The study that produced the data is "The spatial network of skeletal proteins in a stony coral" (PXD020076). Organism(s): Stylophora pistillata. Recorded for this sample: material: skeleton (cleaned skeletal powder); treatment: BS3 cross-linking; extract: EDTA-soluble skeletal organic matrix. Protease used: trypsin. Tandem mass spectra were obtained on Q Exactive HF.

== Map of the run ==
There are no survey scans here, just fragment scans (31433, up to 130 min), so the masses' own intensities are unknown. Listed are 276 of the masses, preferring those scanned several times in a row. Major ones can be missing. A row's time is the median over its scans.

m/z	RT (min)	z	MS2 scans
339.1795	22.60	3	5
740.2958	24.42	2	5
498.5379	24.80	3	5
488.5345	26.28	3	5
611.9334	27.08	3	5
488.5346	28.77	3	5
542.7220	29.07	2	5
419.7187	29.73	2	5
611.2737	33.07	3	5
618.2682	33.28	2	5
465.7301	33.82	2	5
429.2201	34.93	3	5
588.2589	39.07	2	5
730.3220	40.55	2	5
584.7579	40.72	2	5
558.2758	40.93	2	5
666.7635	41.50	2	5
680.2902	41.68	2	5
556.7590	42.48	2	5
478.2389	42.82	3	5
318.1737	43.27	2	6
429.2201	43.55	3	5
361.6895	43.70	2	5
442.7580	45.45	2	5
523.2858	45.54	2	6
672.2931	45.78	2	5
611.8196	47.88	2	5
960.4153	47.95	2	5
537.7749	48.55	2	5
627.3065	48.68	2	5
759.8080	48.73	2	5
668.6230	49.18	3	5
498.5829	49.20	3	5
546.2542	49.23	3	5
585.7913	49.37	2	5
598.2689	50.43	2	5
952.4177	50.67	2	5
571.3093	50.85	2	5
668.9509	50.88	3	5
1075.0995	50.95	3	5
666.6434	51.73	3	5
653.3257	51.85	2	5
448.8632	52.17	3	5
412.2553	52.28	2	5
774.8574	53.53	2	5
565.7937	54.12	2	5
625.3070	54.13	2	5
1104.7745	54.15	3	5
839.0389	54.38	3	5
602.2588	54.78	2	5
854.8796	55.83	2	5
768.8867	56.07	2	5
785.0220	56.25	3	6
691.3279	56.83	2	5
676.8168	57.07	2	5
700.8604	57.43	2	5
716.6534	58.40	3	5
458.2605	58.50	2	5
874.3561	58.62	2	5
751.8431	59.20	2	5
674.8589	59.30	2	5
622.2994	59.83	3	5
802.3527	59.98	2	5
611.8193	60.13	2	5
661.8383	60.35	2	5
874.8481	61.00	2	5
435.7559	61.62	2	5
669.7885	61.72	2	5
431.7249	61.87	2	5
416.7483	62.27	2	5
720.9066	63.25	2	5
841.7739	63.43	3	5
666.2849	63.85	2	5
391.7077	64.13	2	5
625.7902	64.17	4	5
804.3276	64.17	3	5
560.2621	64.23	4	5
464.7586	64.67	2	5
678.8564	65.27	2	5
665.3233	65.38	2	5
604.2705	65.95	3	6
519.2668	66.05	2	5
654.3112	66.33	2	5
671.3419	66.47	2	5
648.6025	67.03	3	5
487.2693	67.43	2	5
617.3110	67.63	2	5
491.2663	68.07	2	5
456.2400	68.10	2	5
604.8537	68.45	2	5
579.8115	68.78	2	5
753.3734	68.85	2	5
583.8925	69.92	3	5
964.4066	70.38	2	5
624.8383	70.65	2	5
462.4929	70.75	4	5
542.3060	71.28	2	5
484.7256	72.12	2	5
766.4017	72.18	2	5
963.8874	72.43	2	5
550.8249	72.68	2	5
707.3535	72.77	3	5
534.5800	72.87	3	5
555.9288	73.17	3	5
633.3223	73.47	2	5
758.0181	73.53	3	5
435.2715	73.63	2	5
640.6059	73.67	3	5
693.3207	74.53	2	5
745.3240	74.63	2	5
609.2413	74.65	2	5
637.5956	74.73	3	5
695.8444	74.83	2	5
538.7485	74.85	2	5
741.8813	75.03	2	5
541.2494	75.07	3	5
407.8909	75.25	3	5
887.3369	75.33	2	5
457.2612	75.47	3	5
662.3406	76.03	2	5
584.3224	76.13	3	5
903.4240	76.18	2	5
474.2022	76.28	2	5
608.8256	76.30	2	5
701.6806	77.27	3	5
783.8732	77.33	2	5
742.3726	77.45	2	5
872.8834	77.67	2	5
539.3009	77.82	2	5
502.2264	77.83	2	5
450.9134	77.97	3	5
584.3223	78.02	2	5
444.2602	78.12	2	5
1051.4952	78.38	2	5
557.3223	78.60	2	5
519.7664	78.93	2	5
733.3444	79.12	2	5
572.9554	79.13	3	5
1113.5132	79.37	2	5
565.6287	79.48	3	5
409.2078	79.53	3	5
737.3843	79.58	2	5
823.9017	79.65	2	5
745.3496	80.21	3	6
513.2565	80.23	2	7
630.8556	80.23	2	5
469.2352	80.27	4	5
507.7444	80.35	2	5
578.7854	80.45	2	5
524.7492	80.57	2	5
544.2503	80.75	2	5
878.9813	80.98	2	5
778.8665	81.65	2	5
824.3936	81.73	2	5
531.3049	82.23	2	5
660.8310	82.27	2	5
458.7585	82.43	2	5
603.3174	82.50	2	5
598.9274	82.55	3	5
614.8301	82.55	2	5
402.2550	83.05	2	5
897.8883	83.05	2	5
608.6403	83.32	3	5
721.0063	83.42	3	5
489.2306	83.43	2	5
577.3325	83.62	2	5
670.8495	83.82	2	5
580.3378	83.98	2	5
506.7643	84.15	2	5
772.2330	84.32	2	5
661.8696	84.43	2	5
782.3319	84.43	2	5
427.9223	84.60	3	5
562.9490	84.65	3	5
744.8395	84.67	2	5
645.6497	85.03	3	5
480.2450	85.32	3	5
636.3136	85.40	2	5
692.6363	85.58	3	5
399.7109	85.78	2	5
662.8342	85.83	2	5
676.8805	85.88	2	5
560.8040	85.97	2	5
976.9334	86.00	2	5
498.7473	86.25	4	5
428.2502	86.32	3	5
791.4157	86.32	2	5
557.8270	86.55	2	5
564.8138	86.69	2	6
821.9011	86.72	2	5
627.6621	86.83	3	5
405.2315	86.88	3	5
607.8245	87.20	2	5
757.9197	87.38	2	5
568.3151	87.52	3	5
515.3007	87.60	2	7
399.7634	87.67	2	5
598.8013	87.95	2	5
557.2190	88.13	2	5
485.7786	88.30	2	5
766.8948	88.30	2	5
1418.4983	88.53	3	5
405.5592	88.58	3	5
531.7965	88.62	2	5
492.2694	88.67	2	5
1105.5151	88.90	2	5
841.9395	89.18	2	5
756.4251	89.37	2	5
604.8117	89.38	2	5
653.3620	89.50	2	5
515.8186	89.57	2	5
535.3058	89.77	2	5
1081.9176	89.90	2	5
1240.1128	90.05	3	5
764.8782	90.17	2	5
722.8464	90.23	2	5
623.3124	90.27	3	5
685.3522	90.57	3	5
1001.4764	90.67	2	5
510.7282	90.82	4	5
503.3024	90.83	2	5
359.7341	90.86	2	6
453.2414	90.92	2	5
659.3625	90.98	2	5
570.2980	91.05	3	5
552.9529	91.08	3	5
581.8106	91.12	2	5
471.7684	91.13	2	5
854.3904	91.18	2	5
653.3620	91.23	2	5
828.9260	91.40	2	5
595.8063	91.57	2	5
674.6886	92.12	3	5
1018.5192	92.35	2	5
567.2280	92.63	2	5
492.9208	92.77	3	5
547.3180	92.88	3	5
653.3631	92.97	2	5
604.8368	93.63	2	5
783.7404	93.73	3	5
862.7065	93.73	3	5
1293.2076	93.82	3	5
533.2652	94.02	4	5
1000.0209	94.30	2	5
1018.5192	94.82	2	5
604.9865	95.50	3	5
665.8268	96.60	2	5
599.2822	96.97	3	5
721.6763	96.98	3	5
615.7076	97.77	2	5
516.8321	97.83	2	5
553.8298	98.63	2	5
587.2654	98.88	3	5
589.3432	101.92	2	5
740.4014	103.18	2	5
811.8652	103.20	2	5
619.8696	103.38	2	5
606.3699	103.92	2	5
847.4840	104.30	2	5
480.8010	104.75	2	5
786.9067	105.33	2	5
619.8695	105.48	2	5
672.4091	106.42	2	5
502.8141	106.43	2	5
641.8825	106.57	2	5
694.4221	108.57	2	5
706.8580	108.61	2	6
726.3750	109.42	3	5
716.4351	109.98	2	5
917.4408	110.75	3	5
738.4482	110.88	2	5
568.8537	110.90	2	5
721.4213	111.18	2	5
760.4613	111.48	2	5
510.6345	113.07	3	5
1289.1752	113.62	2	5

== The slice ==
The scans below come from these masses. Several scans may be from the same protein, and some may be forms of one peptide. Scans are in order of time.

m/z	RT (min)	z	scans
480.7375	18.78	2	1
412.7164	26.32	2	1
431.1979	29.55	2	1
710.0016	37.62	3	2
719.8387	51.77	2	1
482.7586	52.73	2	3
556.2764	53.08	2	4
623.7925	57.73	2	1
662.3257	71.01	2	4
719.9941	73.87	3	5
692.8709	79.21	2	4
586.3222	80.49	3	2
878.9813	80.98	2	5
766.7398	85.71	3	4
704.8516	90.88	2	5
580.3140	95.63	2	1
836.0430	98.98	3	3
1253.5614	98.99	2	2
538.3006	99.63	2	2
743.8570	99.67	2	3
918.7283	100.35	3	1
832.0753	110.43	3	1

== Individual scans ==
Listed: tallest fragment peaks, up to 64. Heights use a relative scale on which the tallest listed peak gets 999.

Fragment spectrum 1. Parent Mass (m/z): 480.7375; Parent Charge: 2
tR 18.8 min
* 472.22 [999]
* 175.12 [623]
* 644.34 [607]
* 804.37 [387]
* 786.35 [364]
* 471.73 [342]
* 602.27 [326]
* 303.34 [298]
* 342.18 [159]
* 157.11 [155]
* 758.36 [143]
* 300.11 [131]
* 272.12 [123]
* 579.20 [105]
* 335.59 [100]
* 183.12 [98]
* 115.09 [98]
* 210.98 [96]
Peaks accounted for:
175.12 → y1 +R
644.34 → y6
804.37 → y7 +C(cam)
602.27 → b5
786.35 → b7 +PS
157.11 → y1-H2O
342.18 → y3-NH3
300.11 → b2-NH3
758.36 → a7
471.73 → precursor-H2O++
472.22 → precursor-NH3++
Best candidate: RC(cam)PTSPSR - 85%
Source protein: MAM and LDL-receptor class A domain-containing protein 1 (MALRD1, A0A2B4S394)

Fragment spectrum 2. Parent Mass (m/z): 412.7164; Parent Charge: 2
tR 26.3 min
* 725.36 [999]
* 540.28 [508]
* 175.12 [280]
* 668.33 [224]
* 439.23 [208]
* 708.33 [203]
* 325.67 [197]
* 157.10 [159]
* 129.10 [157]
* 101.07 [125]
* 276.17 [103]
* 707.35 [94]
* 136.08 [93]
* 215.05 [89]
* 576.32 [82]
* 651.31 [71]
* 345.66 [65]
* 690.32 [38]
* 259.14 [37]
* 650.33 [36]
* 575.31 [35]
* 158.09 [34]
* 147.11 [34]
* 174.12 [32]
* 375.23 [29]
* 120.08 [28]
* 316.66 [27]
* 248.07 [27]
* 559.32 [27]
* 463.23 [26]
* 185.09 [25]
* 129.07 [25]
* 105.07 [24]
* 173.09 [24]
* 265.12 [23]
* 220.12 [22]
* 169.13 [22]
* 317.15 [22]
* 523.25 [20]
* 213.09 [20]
Peaks accounted for:
175.12 → y1 +R
276.17 → y2 +T
439.23 → y3 +Y
540.28 → y4 +T
668.33 → y5 +Q
725.36 → y6 +G
157.10 → b2 +VG
158.09 → y1-NH3
259.14 → y2-NH3
523.25 → y4-NH3
651.31 → y5-NH3
325.67 → y5-H2O++
707.35 → y6-H2O
708.33 → y6-NH3
129.10 → a2
265.12 → int(TY)
101.07 → immonium Q
136.08 → immonium Y
Best candidate: VGQTYTR - 99%
Source protein: MAM and LDL-receptor class A domain-containing protein 1 (MALRD1, A0A2B4S394)

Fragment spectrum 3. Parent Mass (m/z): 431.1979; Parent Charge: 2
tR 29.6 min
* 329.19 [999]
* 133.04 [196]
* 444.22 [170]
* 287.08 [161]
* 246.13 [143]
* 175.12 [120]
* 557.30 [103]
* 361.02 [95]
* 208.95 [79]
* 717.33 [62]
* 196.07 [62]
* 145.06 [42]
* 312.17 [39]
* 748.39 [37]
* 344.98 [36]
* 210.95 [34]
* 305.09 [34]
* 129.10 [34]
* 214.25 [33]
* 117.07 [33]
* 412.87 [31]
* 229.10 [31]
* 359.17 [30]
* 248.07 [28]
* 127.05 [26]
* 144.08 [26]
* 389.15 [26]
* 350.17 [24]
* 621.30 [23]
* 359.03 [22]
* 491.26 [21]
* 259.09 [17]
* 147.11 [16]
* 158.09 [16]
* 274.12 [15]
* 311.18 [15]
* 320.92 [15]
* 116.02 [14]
Peaks accounted for:
175.12 → y1 +R
329.19 → y3 +PG
444.22 → y4 +D
557.30 → y5 +I
717.33 → y6 +C(cam)
359.17 → y6++
145.06 → b2 +GS
305.09 → b3 +C(cam)
158.09 → y1-NH3
311.18 → y3-H2O
312.17 → y3-NH3
350.17 → y6-H2O++
127.05 → b2-H2O
287.08 → b3-H2O
117.07 → a2
246.13 → int(C(cam)I-CO)
248.07 → int(SC(cam))
274.12 → int(C(cam)I)
389.15 → int(C(cam)ID)
133.04 → immonium C(cam)
Best candidate: GSC(cam)IDPGR - 99%
Source protein: MAM and LDL-receptor class A domain-containing protein 1 (MALRD1, A0A2B4S394)

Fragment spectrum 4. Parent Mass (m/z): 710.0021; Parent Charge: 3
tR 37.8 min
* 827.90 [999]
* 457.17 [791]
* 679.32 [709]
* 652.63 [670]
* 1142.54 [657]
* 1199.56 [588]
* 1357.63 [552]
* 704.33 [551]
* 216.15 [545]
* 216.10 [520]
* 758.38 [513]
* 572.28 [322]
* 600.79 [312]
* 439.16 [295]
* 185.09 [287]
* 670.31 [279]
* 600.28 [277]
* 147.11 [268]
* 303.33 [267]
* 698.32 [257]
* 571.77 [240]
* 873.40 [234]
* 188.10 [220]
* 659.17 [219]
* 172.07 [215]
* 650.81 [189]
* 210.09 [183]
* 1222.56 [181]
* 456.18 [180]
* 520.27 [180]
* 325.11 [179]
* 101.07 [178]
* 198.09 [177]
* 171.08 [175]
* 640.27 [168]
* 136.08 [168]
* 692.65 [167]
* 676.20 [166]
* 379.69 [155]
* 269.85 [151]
Peaks accounted for:
147.11 → y1 +K
520.27 → y5
758.38 → y7 +HT
379.69 → y7++
873.40 → y8 +D
1142.54 → y11 +PTA
571.77 → y11++
1199.56 → y12 +G
600.28 → y12++
650.81 → y13++ +T
1357.63 → y14 +G
679.32 → y14++
827.90 → y17++ +PSI
216.10 → b2 +QS
670.31 → y14-H2O++
198.09 → b2-H2O
456.18 → b5-H2O
457.17 → b5-NH3
640.27 → b7-H2O
101.07 → a1
188.10 → a2
704.33 → precursor-NH3+++
172.07 → int(GN)
185.09 → int(SP)
572.28 → y11++ iso1
600.79 → y12++ iso1
Best candidate: QSGNSPSIGTGPTADHTTGSQK - 90%
Source protein: MAM and LDL-receptor class A domain-containing protein 1 (MALRD1, A0A2B4S394)

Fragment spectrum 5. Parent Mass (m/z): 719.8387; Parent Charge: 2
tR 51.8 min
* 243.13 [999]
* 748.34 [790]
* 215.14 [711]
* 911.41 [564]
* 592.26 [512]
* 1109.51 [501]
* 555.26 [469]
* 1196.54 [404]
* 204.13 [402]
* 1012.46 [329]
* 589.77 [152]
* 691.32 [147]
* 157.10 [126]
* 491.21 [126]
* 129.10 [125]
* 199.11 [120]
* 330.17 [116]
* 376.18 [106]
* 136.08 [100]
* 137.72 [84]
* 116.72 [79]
Peaks accounted for:
204.13 → y2 +GK
376.18 → y4 +GN(deam)
491.21 → y5 +D
592.26 → y6 +T
911.41 → y9 +YGV
1012.46 → y10 +T
1109.51 → y11 +P
555.26 → y11++
1196.54 → y12 +S
243.13 → b2 +LE
330.17 → b3 +S
691.32 → b6 +PTY
748.34 → b7 +G
129.10 → y1-H2O
589.77 → y12-H2O++
215.14 → a2
157.10 → int(GV)
199.11 → int(PT)
136.08 → immonium Y
Best candidate: LESPTYGVTDGN(deam)GK - 99%
Source protein: MAM and LDL-receptor class A domain-containing protein 1 (MALRD1, A0A2B4S394)

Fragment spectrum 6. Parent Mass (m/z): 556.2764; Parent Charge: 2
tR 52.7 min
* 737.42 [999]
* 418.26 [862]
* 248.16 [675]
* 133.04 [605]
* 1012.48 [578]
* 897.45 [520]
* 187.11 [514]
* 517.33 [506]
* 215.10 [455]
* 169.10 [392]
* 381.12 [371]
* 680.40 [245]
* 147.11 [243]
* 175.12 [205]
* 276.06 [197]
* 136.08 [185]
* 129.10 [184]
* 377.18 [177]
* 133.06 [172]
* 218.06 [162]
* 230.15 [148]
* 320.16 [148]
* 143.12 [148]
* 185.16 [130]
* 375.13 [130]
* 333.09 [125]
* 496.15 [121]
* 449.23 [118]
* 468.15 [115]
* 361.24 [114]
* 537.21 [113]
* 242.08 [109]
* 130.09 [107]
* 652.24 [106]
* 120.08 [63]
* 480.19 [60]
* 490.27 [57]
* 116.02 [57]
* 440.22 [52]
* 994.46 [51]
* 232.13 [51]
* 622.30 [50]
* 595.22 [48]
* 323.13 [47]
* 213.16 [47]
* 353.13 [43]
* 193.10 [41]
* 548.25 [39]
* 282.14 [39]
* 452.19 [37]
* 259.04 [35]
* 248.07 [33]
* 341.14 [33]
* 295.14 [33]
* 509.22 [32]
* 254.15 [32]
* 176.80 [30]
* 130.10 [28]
Peaks accounted for:
147.11 → y1 +K
248.16 → y2 +T
361.24 → y3 +I
418.26 → y4 +G
517.33 → y5 +V
680.40 → y6 +Y
737.42 → y7 +G
897.45 → y8 +C(cam)
449.23 → y8++
1012.48 → y9 +D
215.10 → b2 +VD
375.13 → b3 +C(cam)
595.22 → b5 +GY
129.10 → y1-H2O
130.09 → y1-NH3
230.15 → y2-H2O
440.22 → y8-H2O++
994.46 → y9-H2O
187.11 → a2
218.06 → int(C(cam)G)
248.07 → int(DC(cam)-CO)
276.06 → int(DC(cam))
320.16 → int(GYV)
333.09 → int(DC(cam)G)
377.18 → int(GYVG)
381.12 → int(C(cam)GY)
480.19 → int(C(cam)GYV)
496.15 → int(DC(cam)GY)
133.04 → immonium C(cam)
136.08 → immonium Y
Best candidate: VDC(cam)GYVGITK - 99%
Source protein: MAM and LDL-receptor class A domain-containing protein 1 (MALRD1, A0A2B4S394)

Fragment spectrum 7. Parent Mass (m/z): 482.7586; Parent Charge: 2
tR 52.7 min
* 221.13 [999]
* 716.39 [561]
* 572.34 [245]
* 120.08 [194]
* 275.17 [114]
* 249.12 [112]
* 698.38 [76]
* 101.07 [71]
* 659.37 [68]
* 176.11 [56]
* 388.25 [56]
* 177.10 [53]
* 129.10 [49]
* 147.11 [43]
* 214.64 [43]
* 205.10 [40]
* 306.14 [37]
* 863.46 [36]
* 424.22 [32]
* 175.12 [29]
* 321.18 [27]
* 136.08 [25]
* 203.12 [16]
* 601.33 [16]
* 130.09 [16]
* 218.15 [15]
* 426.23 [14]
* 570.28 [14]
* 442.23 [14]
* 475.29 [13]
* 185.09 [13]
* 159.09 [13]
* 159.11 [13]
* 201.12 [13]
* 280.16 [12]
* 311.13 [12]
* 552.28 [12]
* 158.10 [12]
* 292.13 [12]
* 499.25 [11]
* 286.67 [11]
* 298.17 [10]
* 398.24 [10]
Peaks accounted for:
147.11 → y1 +K
218.15 → y2 +A
275.17 → y3 +G
388.25 → y4 +L
475.29 → y5 +S
572.34 → y6 +P
286.67 → y6++
659.37 → y7 +S
716.39 → y8 +G
863.46 → y9 +F
249.12 → b2 +TF
306.14 → b3 +G
129.10 → y1-H2O
130.09 → y1-NH3
201.12 → y2-NH3
321.18 → y7-H2O++
698.38 → y8-H2O
221.13 → a2
177.10 → int(FG-CO)
185.09 → int(SP)
205.10 → int(FG)
280.16 → int(PSL-H2O)
292.13 → int(FGS)
298.17 → int(PSL)
426.23 → int(PSLGA)
120.08 → immonium F
Best candidate: TFGSPSLGAK - 99%
Source protein: MAM and LDL-receptor class A domain-containing protein 1 (MALRD1, A0A2B4S394)

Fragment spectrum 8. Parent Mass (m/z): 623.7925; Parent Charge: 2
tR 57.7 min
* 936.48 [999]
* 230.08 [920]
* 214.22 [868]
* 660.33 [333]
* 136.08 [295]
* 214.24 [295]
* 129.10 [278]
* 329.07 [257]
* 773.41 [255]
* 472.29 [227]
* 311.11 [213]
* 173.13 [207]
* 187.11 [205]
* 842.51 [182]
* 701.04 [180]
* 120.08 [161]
Peaks accounted for:
660.33 → y6
773.41 → y7 +I
936.48 → y8 +Y
311.11 → b2 +YM(ox)
136.08 → immonium Y
Best candidate: YM(ox)YIETSAPR - 90%
Source protein: MAM and LDL-receptor class A domain-containing protein 1 (MALRD1, A0A2B4S394)

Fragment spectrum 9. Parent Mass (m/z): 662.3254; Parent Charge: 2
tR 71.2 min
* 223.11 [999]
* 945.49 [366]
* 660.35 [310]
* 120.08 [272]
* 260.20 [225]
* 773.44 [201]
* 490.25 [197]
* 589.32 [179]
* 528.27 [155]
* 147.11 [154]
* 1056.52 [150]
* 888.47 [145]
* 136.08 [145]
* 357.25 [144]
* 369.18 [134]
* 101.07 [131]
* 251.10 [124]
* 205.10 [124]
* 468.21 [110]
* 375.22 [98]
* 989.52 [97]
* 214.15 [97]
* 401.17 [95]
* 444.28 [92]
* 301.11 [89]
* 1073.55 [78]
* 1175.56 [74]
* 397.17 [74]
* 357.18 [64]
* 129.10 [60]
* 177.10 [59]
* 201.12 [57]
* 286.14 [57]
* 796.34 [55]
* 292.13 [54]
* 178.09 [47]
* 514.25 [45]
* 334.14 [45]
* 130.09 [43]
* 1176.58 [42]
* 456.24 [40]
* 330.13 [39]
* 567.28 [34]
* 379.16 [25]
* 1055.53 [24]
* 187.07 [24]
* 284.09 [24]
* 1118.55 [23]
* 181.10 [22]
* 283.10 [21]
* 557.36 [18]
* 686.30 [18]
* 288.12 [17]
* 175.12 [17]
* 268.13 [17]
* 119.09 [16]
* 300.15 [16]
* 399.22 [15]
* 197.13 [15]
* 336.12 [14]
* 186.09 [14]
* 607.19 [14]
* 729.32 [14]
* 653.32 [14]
Peaks accounted for:
147.11 → y1 +K
260.20 → y2 +L
375.22 → y3 +D
490.25 → y4 +D
589.32 → y5 +V
660.35 → y6 +A
773.44 → y7 +I
888.47 → y8 +D
945.49 → y9 +G
1073.55 → y10 +Q
251.10 → b2 +SY
379.16 → b3 +Q
129.10 → y1-H2O
130.09 → y1-NH3
1055.53 → y10-H2O
1056.52 → y10-NH3
528.27 → y10-H2O++
223.11 → a2
653.32 → precursor-H2O++
186.09 → int(QG)
286.14 → int(GDI)
292.13 → int(YQ)
300.15 → int(DIA)
301.11 → int(QGD)
330.13 → int(VDD)
357.18 → int(GDIA)
399.22 → int(DIAV)
401.17 → int(AVDD)
101.07 → immonium Q
136.08 → immonium Y
Best candidate: SYQGDIAVDDLK - 99%
Source protein: MAM and LDL-receptor class A domain-containing protein 1 (MALRD1, A0A2B4S394)

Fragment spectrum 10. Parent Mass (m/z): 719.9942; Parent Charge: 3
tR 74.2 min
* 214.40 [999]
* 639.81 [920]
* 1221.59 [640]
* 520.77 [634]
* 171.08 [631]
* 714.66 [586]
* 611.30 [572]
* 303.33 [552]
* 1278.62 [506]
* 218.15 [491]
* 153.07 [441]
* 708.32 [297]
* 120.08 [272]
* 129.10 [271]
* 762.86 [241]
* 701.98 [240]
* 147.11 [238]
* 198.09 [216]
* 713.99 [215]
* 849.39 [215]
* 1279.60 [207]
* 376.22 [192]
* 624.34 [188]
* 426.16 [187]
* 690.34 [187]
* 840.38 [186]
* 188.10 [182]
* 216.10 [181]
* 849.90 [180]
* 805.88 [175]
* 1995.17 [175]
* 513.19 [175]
Peaks accounted for:
147.11 → y1 +K
218.15 → y2 +A
376.22 → y4 +GT
624.34 → y6 +TF
1221.59 → y11
611.30 → y11++
1278.62 → y12 +G
639.81 → y12++
690.34 → y13++ +T
805.88 → y16++ +SSG
849.39 → y17++ +S
216.10 → b2 +QS
129.10 → y1-H2O
840.38 → y17-H2O++
198.09 → b2-H2O
188.10 → a2
713.99 → precursor-H2O+++
120.08 → immonium F
Best candidate: QSGSTSSSGTGPTFDHTFGTAK - 90%
Source protein: MAM and LDL-receptor class A domain-containing protein 1 (MALRD1, A0A2B4S394)

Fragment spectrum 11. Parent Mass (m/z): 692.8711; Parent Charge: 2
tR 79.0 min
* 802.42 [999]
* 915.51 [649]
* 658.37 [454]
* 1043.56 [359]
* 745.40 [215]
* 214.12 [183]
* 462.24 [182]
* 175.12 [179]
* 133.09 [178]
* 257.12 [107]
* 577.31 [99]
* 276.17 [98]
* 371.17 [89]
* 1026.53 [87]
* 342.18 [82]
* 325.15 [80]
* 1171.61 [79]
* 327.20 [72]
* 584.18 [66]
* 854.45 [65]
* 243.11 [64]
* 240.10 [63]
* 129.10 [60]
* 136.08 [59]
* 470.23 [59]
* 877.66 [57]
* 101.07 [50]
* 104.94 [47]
Peaks accounted for:
175.12 → y1 +R
276.17 → y2 +T
462.24 → y3 +W
658.37 → y5 +PV
745.40 → y6 +S
802.42 → y7 +G
915.51 → y8 +L
1043.56 → y9 +Q
1171.61 → y10 +Q
214.12 → b2 +VN
342.18 → b3 +Q
470.23 → b4 +Q
1026.53 → y9-NH3
577.31 → y10-H2O++
325.15 → b3-NH3
243.11 → int(NQ)
257.12 → int(QQ)
371.17 → int(NQQ)
101.07 → immonium Q
Best candidate: VNQQLGSPVWTR - 99%
Source protein: MAM and LDL-receptor class A domain-containing protein 1 (MALRD1, A0A2B4S394)

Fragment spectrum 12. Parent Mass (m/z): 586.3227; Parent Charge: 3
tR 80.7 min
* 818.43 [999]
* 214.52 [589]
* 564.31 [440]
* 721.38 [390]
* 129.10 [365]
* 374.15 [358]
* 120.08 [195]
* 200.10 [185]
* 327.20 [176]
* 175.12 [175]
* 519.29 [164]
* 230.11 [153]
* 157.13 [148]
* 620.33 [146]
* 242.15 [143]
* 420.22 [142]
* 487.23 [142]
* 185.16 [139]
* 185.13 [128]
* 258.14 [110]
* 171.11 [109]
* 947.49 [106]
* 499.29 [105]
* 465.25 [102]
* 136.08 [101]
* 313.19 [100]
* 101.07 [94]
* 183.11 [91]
Peaks accounted for:
175.12 → y1 +R
420.22 → y4 +TSG
519.29 → y5 +V
620.33 → y6 +T
721.38 → y7 +T
818.43 → y8 +P
200.10 → b2 +AQ
313.19 → b3 +L
258.14 → int(SGL)
101.07 → immonium Q
Best candidate: AQLQSGLIQPTTVTSGR - 99%
Source protein: MAM and LDL-receptor class A domain-containing protein 1 (MALRD1, A0A2B4S394)

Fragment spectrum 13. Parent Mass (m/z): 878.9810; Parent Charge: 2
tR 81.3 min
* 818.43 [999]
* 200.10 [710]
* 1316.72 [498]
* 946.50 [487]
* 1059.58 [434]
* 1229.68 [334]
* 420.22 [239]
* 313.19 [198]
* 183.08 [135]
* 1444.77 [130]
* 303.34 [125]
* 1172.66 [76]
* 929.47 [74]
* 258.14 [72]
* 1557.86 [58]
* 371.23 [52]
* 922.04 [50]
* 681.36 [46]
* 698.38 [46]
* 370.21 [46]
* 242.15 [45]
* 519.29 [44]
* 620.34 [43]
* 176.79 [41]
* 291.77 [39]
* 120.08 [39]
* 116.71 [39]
The same neutral mass as scan 12, at another charge. Recurring here: that scan's b2, b3, y4, y5, y6 and y8.
Peaks accounted for:
420.22 → y4
519.29 → y5 +V
620.34 → y6 +T
818.43 → y8 +PT
946.50 → y9 +Q
1059.58 → y10 +I
1172.66 → y11 +L
1229.68 → y12 +G
1316.72 → y13 +S
1444.77 → y14 +Q
1557.86 → y15 +L
200.10 → b2 +AQ
313.19 → b3 +L
698.38 → b7
929.47 → y9-NH3
183.08 → b2-NH3
681.36 → b7-NH3
242.15 → int(QL)
258.14 → int(SGL)
370.21 → int(QLQ)
371.23 → int(SGLI)
Best candidate: AQLQSGLIQPTTVTSGR - 99%
Source protein: MAM and LDL-receptor class A domain-containing protein 1 (MALRD1, A0A2B4S394)

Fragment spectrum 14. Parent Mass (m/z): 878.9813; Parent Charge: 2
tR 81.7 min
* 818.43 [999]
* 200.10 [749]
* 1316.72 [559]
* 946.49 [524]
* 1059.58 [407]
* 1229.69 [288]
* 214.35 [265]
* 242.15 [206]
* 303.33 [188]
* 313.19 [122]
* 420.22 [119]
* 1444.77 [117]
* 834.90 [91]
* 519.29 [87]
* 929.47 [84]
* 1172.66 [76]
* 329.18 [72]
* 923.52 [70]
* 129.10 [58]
Same precursor as scan 13 and at about the same time. Shared peaks include scan 13's y5, y8, y9, y10, y11, y12, y13 and y14.
Peaks accounted for:
420.22 → y4
519.29 → y5 +V
818.43 → y8 +PTT
946.49 → y9 +Q
1059.58 → y10 +I
1172.66 → y11 +L
1229.69 → y12 +G
1316.72 → y13 +S
1444.77 → y14 +Q
200.10 → b2 +AQ
313.19 → b3 +L
929.47 → y9-NH3
242.15 → int(QL)
329.18 → int(LQS)
Best candidate: AQLQSGLIQPTTVTSGR - 99%
Source protein: MAM and LDL-receptor class A domain-containing protein 1 (MALRD1, A0A2B4S394)

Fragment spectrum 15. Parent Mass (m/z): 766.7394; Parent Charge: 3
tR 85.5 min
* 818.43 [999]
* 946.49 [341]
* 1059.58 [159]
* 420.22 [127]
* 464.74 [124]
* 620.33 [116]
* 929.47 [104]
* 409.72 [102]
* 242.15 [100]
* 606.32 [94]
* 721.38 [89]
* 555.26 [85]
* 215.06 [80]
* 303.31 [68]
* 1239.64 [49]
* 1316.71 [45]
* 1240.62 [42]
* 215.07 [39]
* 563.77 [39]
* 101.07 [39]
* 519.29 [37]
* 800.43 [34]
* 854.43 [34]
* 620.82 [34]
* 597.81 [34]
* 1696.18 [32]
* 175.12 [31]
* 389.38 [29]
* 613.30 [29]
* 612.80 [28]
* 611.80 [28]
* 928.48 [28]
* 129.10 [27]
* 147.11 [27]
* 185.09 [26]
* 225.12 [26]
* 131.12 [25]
Relative to scan 14, this peptide measures about 541.25 Da heavier. Recurring here: that scan's y4, y5, y8, y9, y10 and y13. Moved by the same mass: scan 14's b3 to 854.43 (b8 here).
Peaks accounted for:
175.12 → y1 +R
420.22 → y4 +TSG
519.29 → y5 +V
620.33 → y6 +T
721.38 → y7 +T
818.43 → y8 +P
409.72 → y8++
946.49 → y9 +Q
1059.58 → y10 +I
1316.71 → y13 +SGL
185.09 → b2 +SP
613.30 → b6
854.43 → b8 +QL
563.77 → b11++ +QSG
1239.64 → b12 +L
800.43 → y8-H2O
928.48 → y9-H2O
929.47 → y9-NH3
464.74 → y9-H2O++
555.26 → b11-NH3++
611.80 → b12-NH3++
242.15 → int(QL)
101.07 → immonium Q
Best candidate: SPNDKAQLQSGLIQPTTVTSGR - 99%
Source protein: MAM and LDL-receptor class A domain-containing protein 1 (MALRD1, A0A2B4S394)

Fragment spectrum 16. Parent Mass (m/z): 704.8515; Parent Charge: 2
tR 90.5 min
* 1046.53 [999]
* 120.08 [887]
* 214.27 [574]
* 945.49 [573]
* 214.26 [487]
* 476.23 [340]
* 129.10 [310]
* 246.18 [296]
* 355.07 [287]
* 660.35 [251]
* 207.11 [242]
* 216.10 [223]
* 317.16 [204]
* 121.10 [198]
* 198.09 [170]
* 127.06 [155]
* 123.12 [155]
Peaks accounted for:
246.18 → y2 +VK
476.23 → y4 +DD
660.35 → y6 +AI
945.49 → y9 +GDI
1046.53 → y10 +T
216.10 → b3 +GAS
129.10 → y1-H2O
198.09 → b3-H2O
120.08 → immonium F
Best candidate: GASFTGDIAIDDVK - 90%
Source protein: MAM and LDL-receptor class A domain-containing protein 1 (MALRD1, A0A2B4S394)

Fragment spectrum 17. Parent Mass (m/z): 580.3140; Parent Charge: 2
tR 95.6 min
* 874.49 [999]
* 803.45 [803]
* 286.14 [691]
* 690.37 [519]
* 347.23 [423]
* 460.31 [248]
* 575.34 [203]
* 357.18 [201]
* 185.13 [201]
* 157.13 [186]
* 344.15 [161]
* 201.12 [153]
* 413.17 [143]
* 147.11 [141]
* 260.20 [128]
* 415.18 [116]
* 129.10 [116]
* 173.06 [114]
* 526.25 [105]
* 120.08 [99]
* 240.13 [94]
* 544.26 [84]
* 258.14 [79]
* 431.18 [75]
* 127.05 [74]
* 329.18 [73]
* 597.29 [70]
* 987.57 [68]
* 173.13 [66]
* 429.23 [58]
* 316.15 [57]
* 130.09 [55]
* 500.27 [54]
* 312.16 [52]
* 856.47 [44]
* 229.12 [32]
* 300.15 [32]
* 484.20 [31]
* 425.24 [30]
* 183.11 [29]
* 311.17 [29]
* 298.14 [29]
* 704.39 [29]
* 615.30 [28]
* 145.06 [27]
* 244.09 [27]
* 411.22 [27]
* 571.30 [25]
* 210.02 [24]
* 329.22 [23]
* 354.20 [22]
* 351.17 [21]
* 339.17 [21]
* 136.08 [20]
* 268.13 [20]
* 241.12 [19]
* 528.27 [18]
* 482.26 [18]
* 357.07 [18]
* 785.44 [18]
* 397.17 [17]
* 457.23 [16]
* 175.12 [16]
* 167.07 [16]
Peaks accounted for:
147.11 → y1 +K
260.20 → y2 +L
347.23 → y3 +S
460.31 → y4 +I
575.34 → y5 +D
690.37 → y6 +D
803.45 → y7 +L
874.49 → y8 +A
987.57 → y9 +I
173.06 → b2 +GD
286.14 → b3 +I
357.18 → b4 +A
129.10 → y1-H2O
130.09 → y1-NH3
329.22 → y3-H2O
785.44 → y7-H2O
856.47 → y8-H2O
429.23 → y8-NH3++
268.13 → b3-H2O
339.17 → b4-H2O
145.06 → a2
258.14 → a3
329.18 → a4
571.30 → precursor-H2O++
157.13 → int(IA-CO)
173.13 → int(IS-CO)
183.11 → int(IS-H2O)
185.13 → int(IA)
201.12 → int(IS)
229.12 → int(DI)
298.14 → int(DIS-H2O)
300.15 → int(DIA)
316.15 → int(DIS)
344.15 → int(LDD)
415.18 → int(ALDD)
431.18 → int(DDIS)
457.23 → int(LDDI)
Best candidate: GDIALDDISLK - 99%
Source protein: MAM and LDL-receptor class A domain-containing protein 1 (MALRD1, A0A2B4S394)

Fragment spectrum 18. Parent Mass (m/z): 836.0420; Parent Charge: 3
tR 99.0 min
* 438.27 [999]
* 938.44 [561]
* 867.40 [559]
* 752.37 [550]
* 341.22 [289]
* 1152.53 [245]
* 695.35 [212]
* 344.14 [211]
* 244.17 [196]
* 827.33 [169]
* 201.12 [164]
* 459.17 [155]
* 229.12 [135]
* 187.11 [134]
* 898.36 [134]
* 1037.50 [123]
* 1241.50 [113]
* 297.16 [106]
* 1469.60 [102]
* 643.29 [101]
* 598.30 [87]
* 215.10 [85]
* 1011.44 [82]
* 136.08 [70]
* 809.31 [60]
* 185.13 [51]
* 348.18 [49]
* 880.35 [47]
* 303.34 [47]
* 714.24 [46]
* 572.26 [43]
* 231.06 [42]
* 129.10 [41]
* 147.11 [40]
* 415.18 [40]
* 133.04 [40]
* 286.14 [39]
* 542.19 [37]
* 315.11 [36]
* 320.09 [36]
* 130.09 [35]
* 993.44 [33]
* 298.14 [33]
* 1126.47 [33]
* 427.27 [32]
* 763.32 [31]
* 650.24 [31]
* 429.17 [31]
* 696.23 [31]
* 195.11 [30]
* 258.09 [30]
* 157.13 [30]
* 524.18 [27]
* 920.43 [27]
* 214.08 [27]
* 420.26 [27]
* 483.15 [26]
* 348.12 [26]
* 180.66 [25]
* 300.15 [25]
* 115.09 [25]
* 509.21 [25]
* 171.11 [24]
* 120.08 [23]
Peaks accounted for:
147.11 → y1 +K
244.17 → y2 +P
341.22 → y3 +P
171.11 → y3++
438.27 → y4 +P
598.30 → y5 +C(cam)
695.35 → y6 +P
348.18 → y6++
752.37 → y7 +G
867.40 → y8 +D
938.44 → y9 +A
1037.50 → y10 +V
1152.53 → y11 +D
542.19 → b5
714.24 → b7 +GD
827.33 → b8 +I
898.36 → b9 +A
1011.44 → b10 +L
1126.47 → b11 +D
1241.50 → b12 +D
1469.60 → b14 +LD
129.10 → y1-H2O
130.09 → y1-NH3
420.26 → y4-H2O
920.43 → y9-H2O
214.08 → b3-H2O
524.18 → b5-H2O
650.24 → b7-CH4SO
696.23 → b7-H2O
809.31 → b8-H2O
880.35 → b9-H2O
993.44 → b10-H2O
157.13 → int(IA-CO)
185.13 → int(IA)
187.11 → int(DV-CO)
195.11 → int(PP)
201.12 → int(DI-CO)
215.10 → int(DV)
229.12 → int(DI)
231.06 → int(DD)
258.09 → int(PC(cam))
286.14 → int(GDI)
300.15 → int(DIA)
315.11 → int(GPC(cam))
320.09 → int(M(ox)GD)
344.14 → int(LDD)
415.18 → int(ALDD)
459.17 → int(DDLD)
483.15 → int(YM(ox)GD)
133.04 → immonium C(cam)
136.08 → immonium Y
Best candidate: GSSYM(ox)GDIALDDLDVADGPC(cam)PPPK - 99%
Source protein: MAM and LDL-receptor class A domain-containing protein 1 (MALRD1, A0A2B4S394)

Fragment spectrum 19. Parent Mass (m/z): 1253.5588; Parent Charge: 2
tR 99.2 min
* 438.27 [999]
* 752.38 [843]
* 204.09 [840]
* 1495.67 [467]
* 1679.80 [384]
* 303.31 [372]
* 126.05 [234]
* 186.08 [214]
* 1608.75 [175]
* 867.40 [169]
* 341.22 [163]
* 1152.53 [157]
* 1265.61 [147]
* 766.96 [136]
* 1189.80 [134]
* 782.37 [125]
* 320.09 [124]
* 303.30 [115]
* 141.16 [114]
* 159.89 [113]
Same neutral mass as scan 18, in a different charge state and at about the same time. The peaks in common include that scan's y3, y4, y7, y8 and y11.
Peaks accounted for:
341.22 → y3 +PPK
438.27 → y4 +P
752.38 → y7 +GPC(cam)
867.40 → y8 +D
1152.53 → y11 +DVA
1265.61 → y12 +L
1495.67 → y14 +DD
1608.75 → y15 +L
1679.80 → y16 +A
320.09 → int(M(ox)GD)
Best candidate: GSSYM(ox)GDIALDDLDVADGPC(cam)PPPK - 90%
Source protein: MAM and LDL-receptor class A domain-containing protein 1 (MALRD1, A0A2B4S394)

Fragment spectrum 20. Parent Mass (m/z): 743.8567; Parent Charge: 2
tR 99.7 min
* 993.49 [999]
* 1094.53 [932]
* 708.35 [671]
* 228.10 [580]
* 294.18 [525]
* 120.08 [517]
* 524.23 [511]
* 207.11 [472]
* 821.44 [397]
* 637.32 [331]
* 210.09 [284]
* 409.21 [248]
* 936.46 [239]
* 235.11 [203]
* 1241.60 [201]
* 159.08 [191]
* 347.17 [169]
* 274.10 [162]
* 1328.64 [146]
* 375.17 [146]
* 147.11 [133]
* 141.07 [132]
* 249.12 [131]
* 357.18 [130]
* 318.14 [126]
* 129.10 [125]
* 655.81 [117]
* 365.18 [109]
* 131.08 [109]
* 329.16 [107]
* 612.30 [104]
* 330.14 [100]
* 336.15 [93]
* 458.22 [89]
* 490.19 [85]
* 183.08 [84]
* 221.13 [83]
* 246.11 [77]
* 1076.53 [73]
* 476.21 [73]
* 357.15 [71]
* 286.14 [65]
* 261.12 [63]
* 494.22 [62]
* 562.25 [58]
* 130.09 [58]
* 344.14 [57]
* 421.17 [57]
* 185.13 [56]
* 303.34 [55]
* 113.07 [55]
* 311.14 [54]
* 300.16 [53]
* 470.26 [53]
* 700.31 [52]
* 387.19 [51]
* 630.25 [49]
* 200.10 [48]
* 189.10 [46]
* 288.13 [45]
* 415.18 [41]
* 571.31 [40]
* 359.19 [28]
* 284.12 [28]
Peaks accounted for:
147.11 → y1 +K
294.18 → y2 +F
409.21 → y3 +D
524.23 → y4 +D
637.32 → y5 +I
708.35 → y6 +A
821.44 → y7 +I
936.46 → y8 +D
993.49 → y9 +G
1094.53 → y10 +T
1241.60 → y11 +F
1328.64 → y12 +S
159.08 → b2 +GT
246.11 → b3 +S
494.22 → b5 +FT
129.10 → y1-H2O
130.09 → y1-NH3
1076.53 → y10-H2O
612.30 → y11-H2O++
655.81 → y12-H2O++
141.07 → b2-H2O
228.10 → b3-H2O
375.17 → b4-H2O
476.21 → b5-H2O
131.08 → a2
185.13 → int(IA)
207.11 → int(SF-CO)
221.13 → int(FT-CO)
235.11 → int(SF)
249.12 → int(FT)
274.10 → int(TGD)
286.14 → int(GDI)
300.16 → int(DIA)
318.14 → int(TSF-H2O)
336.15 → int(TSF)
344.14 → int(IDD)
357.18 → int(GDIA)
387.19 → int(TGDI)
415.18 → int(AIDD)
421.17 → int(FTGD)
120.08 → immonium F
Best candidate: GTSFTGDIAIDDFK - 99%
Source protein: MAM and LDL-receptor class A domain-containing protein 1 (MALRD1, A0A2B4S394)

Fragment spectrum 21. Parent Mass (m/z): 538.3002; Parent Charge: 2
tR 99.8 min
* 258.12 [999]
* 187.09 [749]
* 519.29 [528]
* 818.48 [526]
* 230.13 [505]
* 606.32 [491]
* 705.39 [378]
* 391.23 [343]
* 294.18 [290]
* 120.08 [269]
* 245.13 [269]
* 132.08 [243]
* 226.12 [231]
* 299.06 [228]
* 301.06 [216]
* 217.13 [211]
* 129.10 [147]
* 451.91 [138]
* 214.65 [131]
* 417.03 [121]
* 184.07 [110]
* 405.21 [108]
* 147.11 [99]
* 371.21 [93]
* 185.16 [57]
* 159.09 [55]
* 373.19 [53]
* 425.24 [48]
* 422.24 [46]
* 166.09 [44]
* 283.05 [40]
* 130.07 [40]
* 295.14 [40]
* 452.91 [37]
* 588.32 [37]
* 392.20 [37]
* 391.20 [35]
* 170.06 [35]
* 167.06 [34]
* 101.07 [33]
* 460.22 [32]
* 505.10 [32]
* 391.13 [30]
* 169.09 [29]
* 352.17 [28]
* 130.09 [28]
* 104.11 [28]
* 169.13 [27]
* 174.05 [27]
Peaks accounted for:
147.11 → y1 +K
294.18 → y2 +F
422.24 → y3 +Q
519.29 → y4 +P
606.32 → y5 +S
705.39 → y6 +V
818.48 → y7 +L
258.12 → b2 +AW
371.21 → b3 +L
129.10 → y1-H2O
130.09 → y1-NH3
405.21 → y3-NH3
588.32 → y5-H2O
230.13 → a2
226.12 → int(PQ)
373.19 → int(PQF)
460.22 → int(SPQF)
101.07 → immonium Q
120.08 → immonium F
159.09 → immonium W
Best candidate: AWLVSPQFK - 99%
Source protein: MAM and LDL-receptor class A domain-containing protein 1 (MALRD1, A0A2B4S394)

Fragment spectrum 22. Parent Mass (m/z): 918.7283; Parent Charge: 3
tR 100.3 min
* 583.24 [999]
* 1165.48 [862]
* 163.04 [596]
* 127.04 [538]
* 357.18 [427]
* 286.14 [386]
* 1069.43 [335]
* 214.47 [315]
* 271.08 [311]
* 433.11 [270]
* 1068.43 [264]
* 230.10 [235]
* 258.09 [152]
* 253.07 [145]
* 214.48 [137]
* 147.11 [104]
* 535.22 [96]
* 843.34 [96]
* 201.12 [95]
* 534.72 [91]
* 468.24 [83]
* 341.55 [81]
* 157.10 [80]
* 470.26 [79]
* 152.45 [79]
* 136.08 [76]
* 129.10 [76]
Peaks accounted for:
147.11 → y1 +K
1068.43 → y9
534.72 → y9++
1165.48 → y10 +P
583.24 → y10++
286.14 → b3 +GDI
357.18 → b4 +A
470.26 → b5 +I
129.10 → y1-H2O
201.12 → int(LS)
230.10 → int(PC(cam)-CO)
258.09 → int(PC(cam))
535.22 → y9++ iso1
1069.43 → y9 iso1
Best candidate: GDIAIDDLSLDDSPC(cam)PPEGSC(cam)DFEK at M+2 - 90%
Source protein: MAM and LDL-receptor class A domain-containing protein 1 (MALRD1, A0A2B4S394)

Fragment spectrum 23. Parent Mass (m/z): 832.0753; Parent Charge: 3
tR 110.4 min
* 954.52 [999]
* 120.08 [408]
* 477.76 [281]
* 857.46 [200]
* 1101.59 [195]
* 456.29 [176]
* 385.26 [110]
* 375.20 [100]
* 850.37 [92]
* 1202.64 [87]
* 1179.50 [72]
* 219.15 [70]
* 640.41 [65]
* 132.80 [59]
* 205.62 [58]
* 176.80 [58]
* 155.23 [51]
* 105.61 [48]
Peaks accounted for:
385.26 → y3 +PIR
456.29 → y4 +A
640.41 → y6 +AL
857.46 → y8 +GC(cam)
954.52 → y9 +P
477.76 → y9++
1101.59 → y10 +F
1202.64 → y11 +T
375.20 → b3 +FVQ
850.37 → b8
1179.50 → b11 +VDD
219.15 → a2
120.08 → immonium F
Best candidate: FVQAADM(ox)AVDDITFPGC(cam)ALAPIR - 90%
Source protein: MAM and LDL-receptor class A domain-containing protein 1 (MALRD1, A0A2B4S394)

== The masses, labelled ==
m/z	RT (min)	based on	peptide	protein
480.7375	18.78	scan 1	RC(cam)PTSPSR	MALRD1
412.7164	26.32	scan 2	VGQTYTR	MALRD1
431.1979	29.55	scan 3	GSC(cam)IDPGR	MALRD1
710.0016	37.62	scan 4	QSGNSPSIGTGPTADHTTGSQK	MALRD1
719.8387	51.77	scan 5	LESPTYGVTDGN(deam)GK	MALRD1
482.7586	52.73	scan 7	TFGSPSLGAK	MALRD1
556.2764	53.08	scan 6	VDC(cam)GYVGITK	MALRD1
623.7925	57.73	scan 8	YM(ox)YIETSAPR	MALRD1
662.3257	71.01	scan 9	SYQGDIAVDDLK	MALRD1
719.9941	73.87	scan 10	QSGSTSSSGTGPTFDHTFGTAK	MALRD1
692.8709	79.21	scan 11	VNQQLGSPVWTR	MALRD1
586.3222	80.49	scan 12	AQLQSGLIQPTTVTSGR	MALRD1
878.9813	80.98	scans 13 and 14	AQLQSGLIQPTTVTSGR	MALRD1
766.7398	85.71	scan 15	SPNDKAQLQSGLIQPTTVTSGR	MALRD1
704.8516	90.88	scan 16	GASFTGDIAIDDVK	MALRD1
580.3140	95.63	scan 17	GDIALDDISLK	MALRD1
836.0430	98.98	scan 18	GSSYM(ox)GDIALDDLDVADGPC(cam)PPPK	MALRD1
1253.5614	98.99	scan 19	GSSYM(ox)GDIALDDLDVADGPC(cam)PPPK	MALRD1
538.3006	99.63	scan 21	AWLVSPQFK	MALRD1
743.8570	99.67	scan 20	GTSFTGDIAIDDFK	MALRD1
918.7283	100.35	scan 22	GDIAIDDLSLDDSPC(cam)PPEGSC(cam)DFEK at M+2	MALRD1
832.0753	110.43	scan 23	FVQAADM(ox)AVDDITFPGC(cam)ALAPIR	MALRD1

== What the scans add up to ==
- Scans 1, 2, 3, 4, 5, 6, 7, 8, 9, 10, 11, 12, 13, 14, 15, 16, 17, 18, 19, 20, 21, 22 and 23: 20 peptides of MAM and LDL-receptor class A domain-containing protein 1 (MALRD1, A0A2B4S394). These scans cover residues 1663-1676, 2069-2090, 2502-2513, 2630-2638, 3067-3074, 3226-3236, 3387-3400, 3887-3898, 4151-4172, 4234-4257, 4356-4365, 4404-4428, 4601-4610, 4725-4746, 4917-4926, 4934-4947, 5513-5519, 5590-5597 and 5982-6004 of its 9565 residues.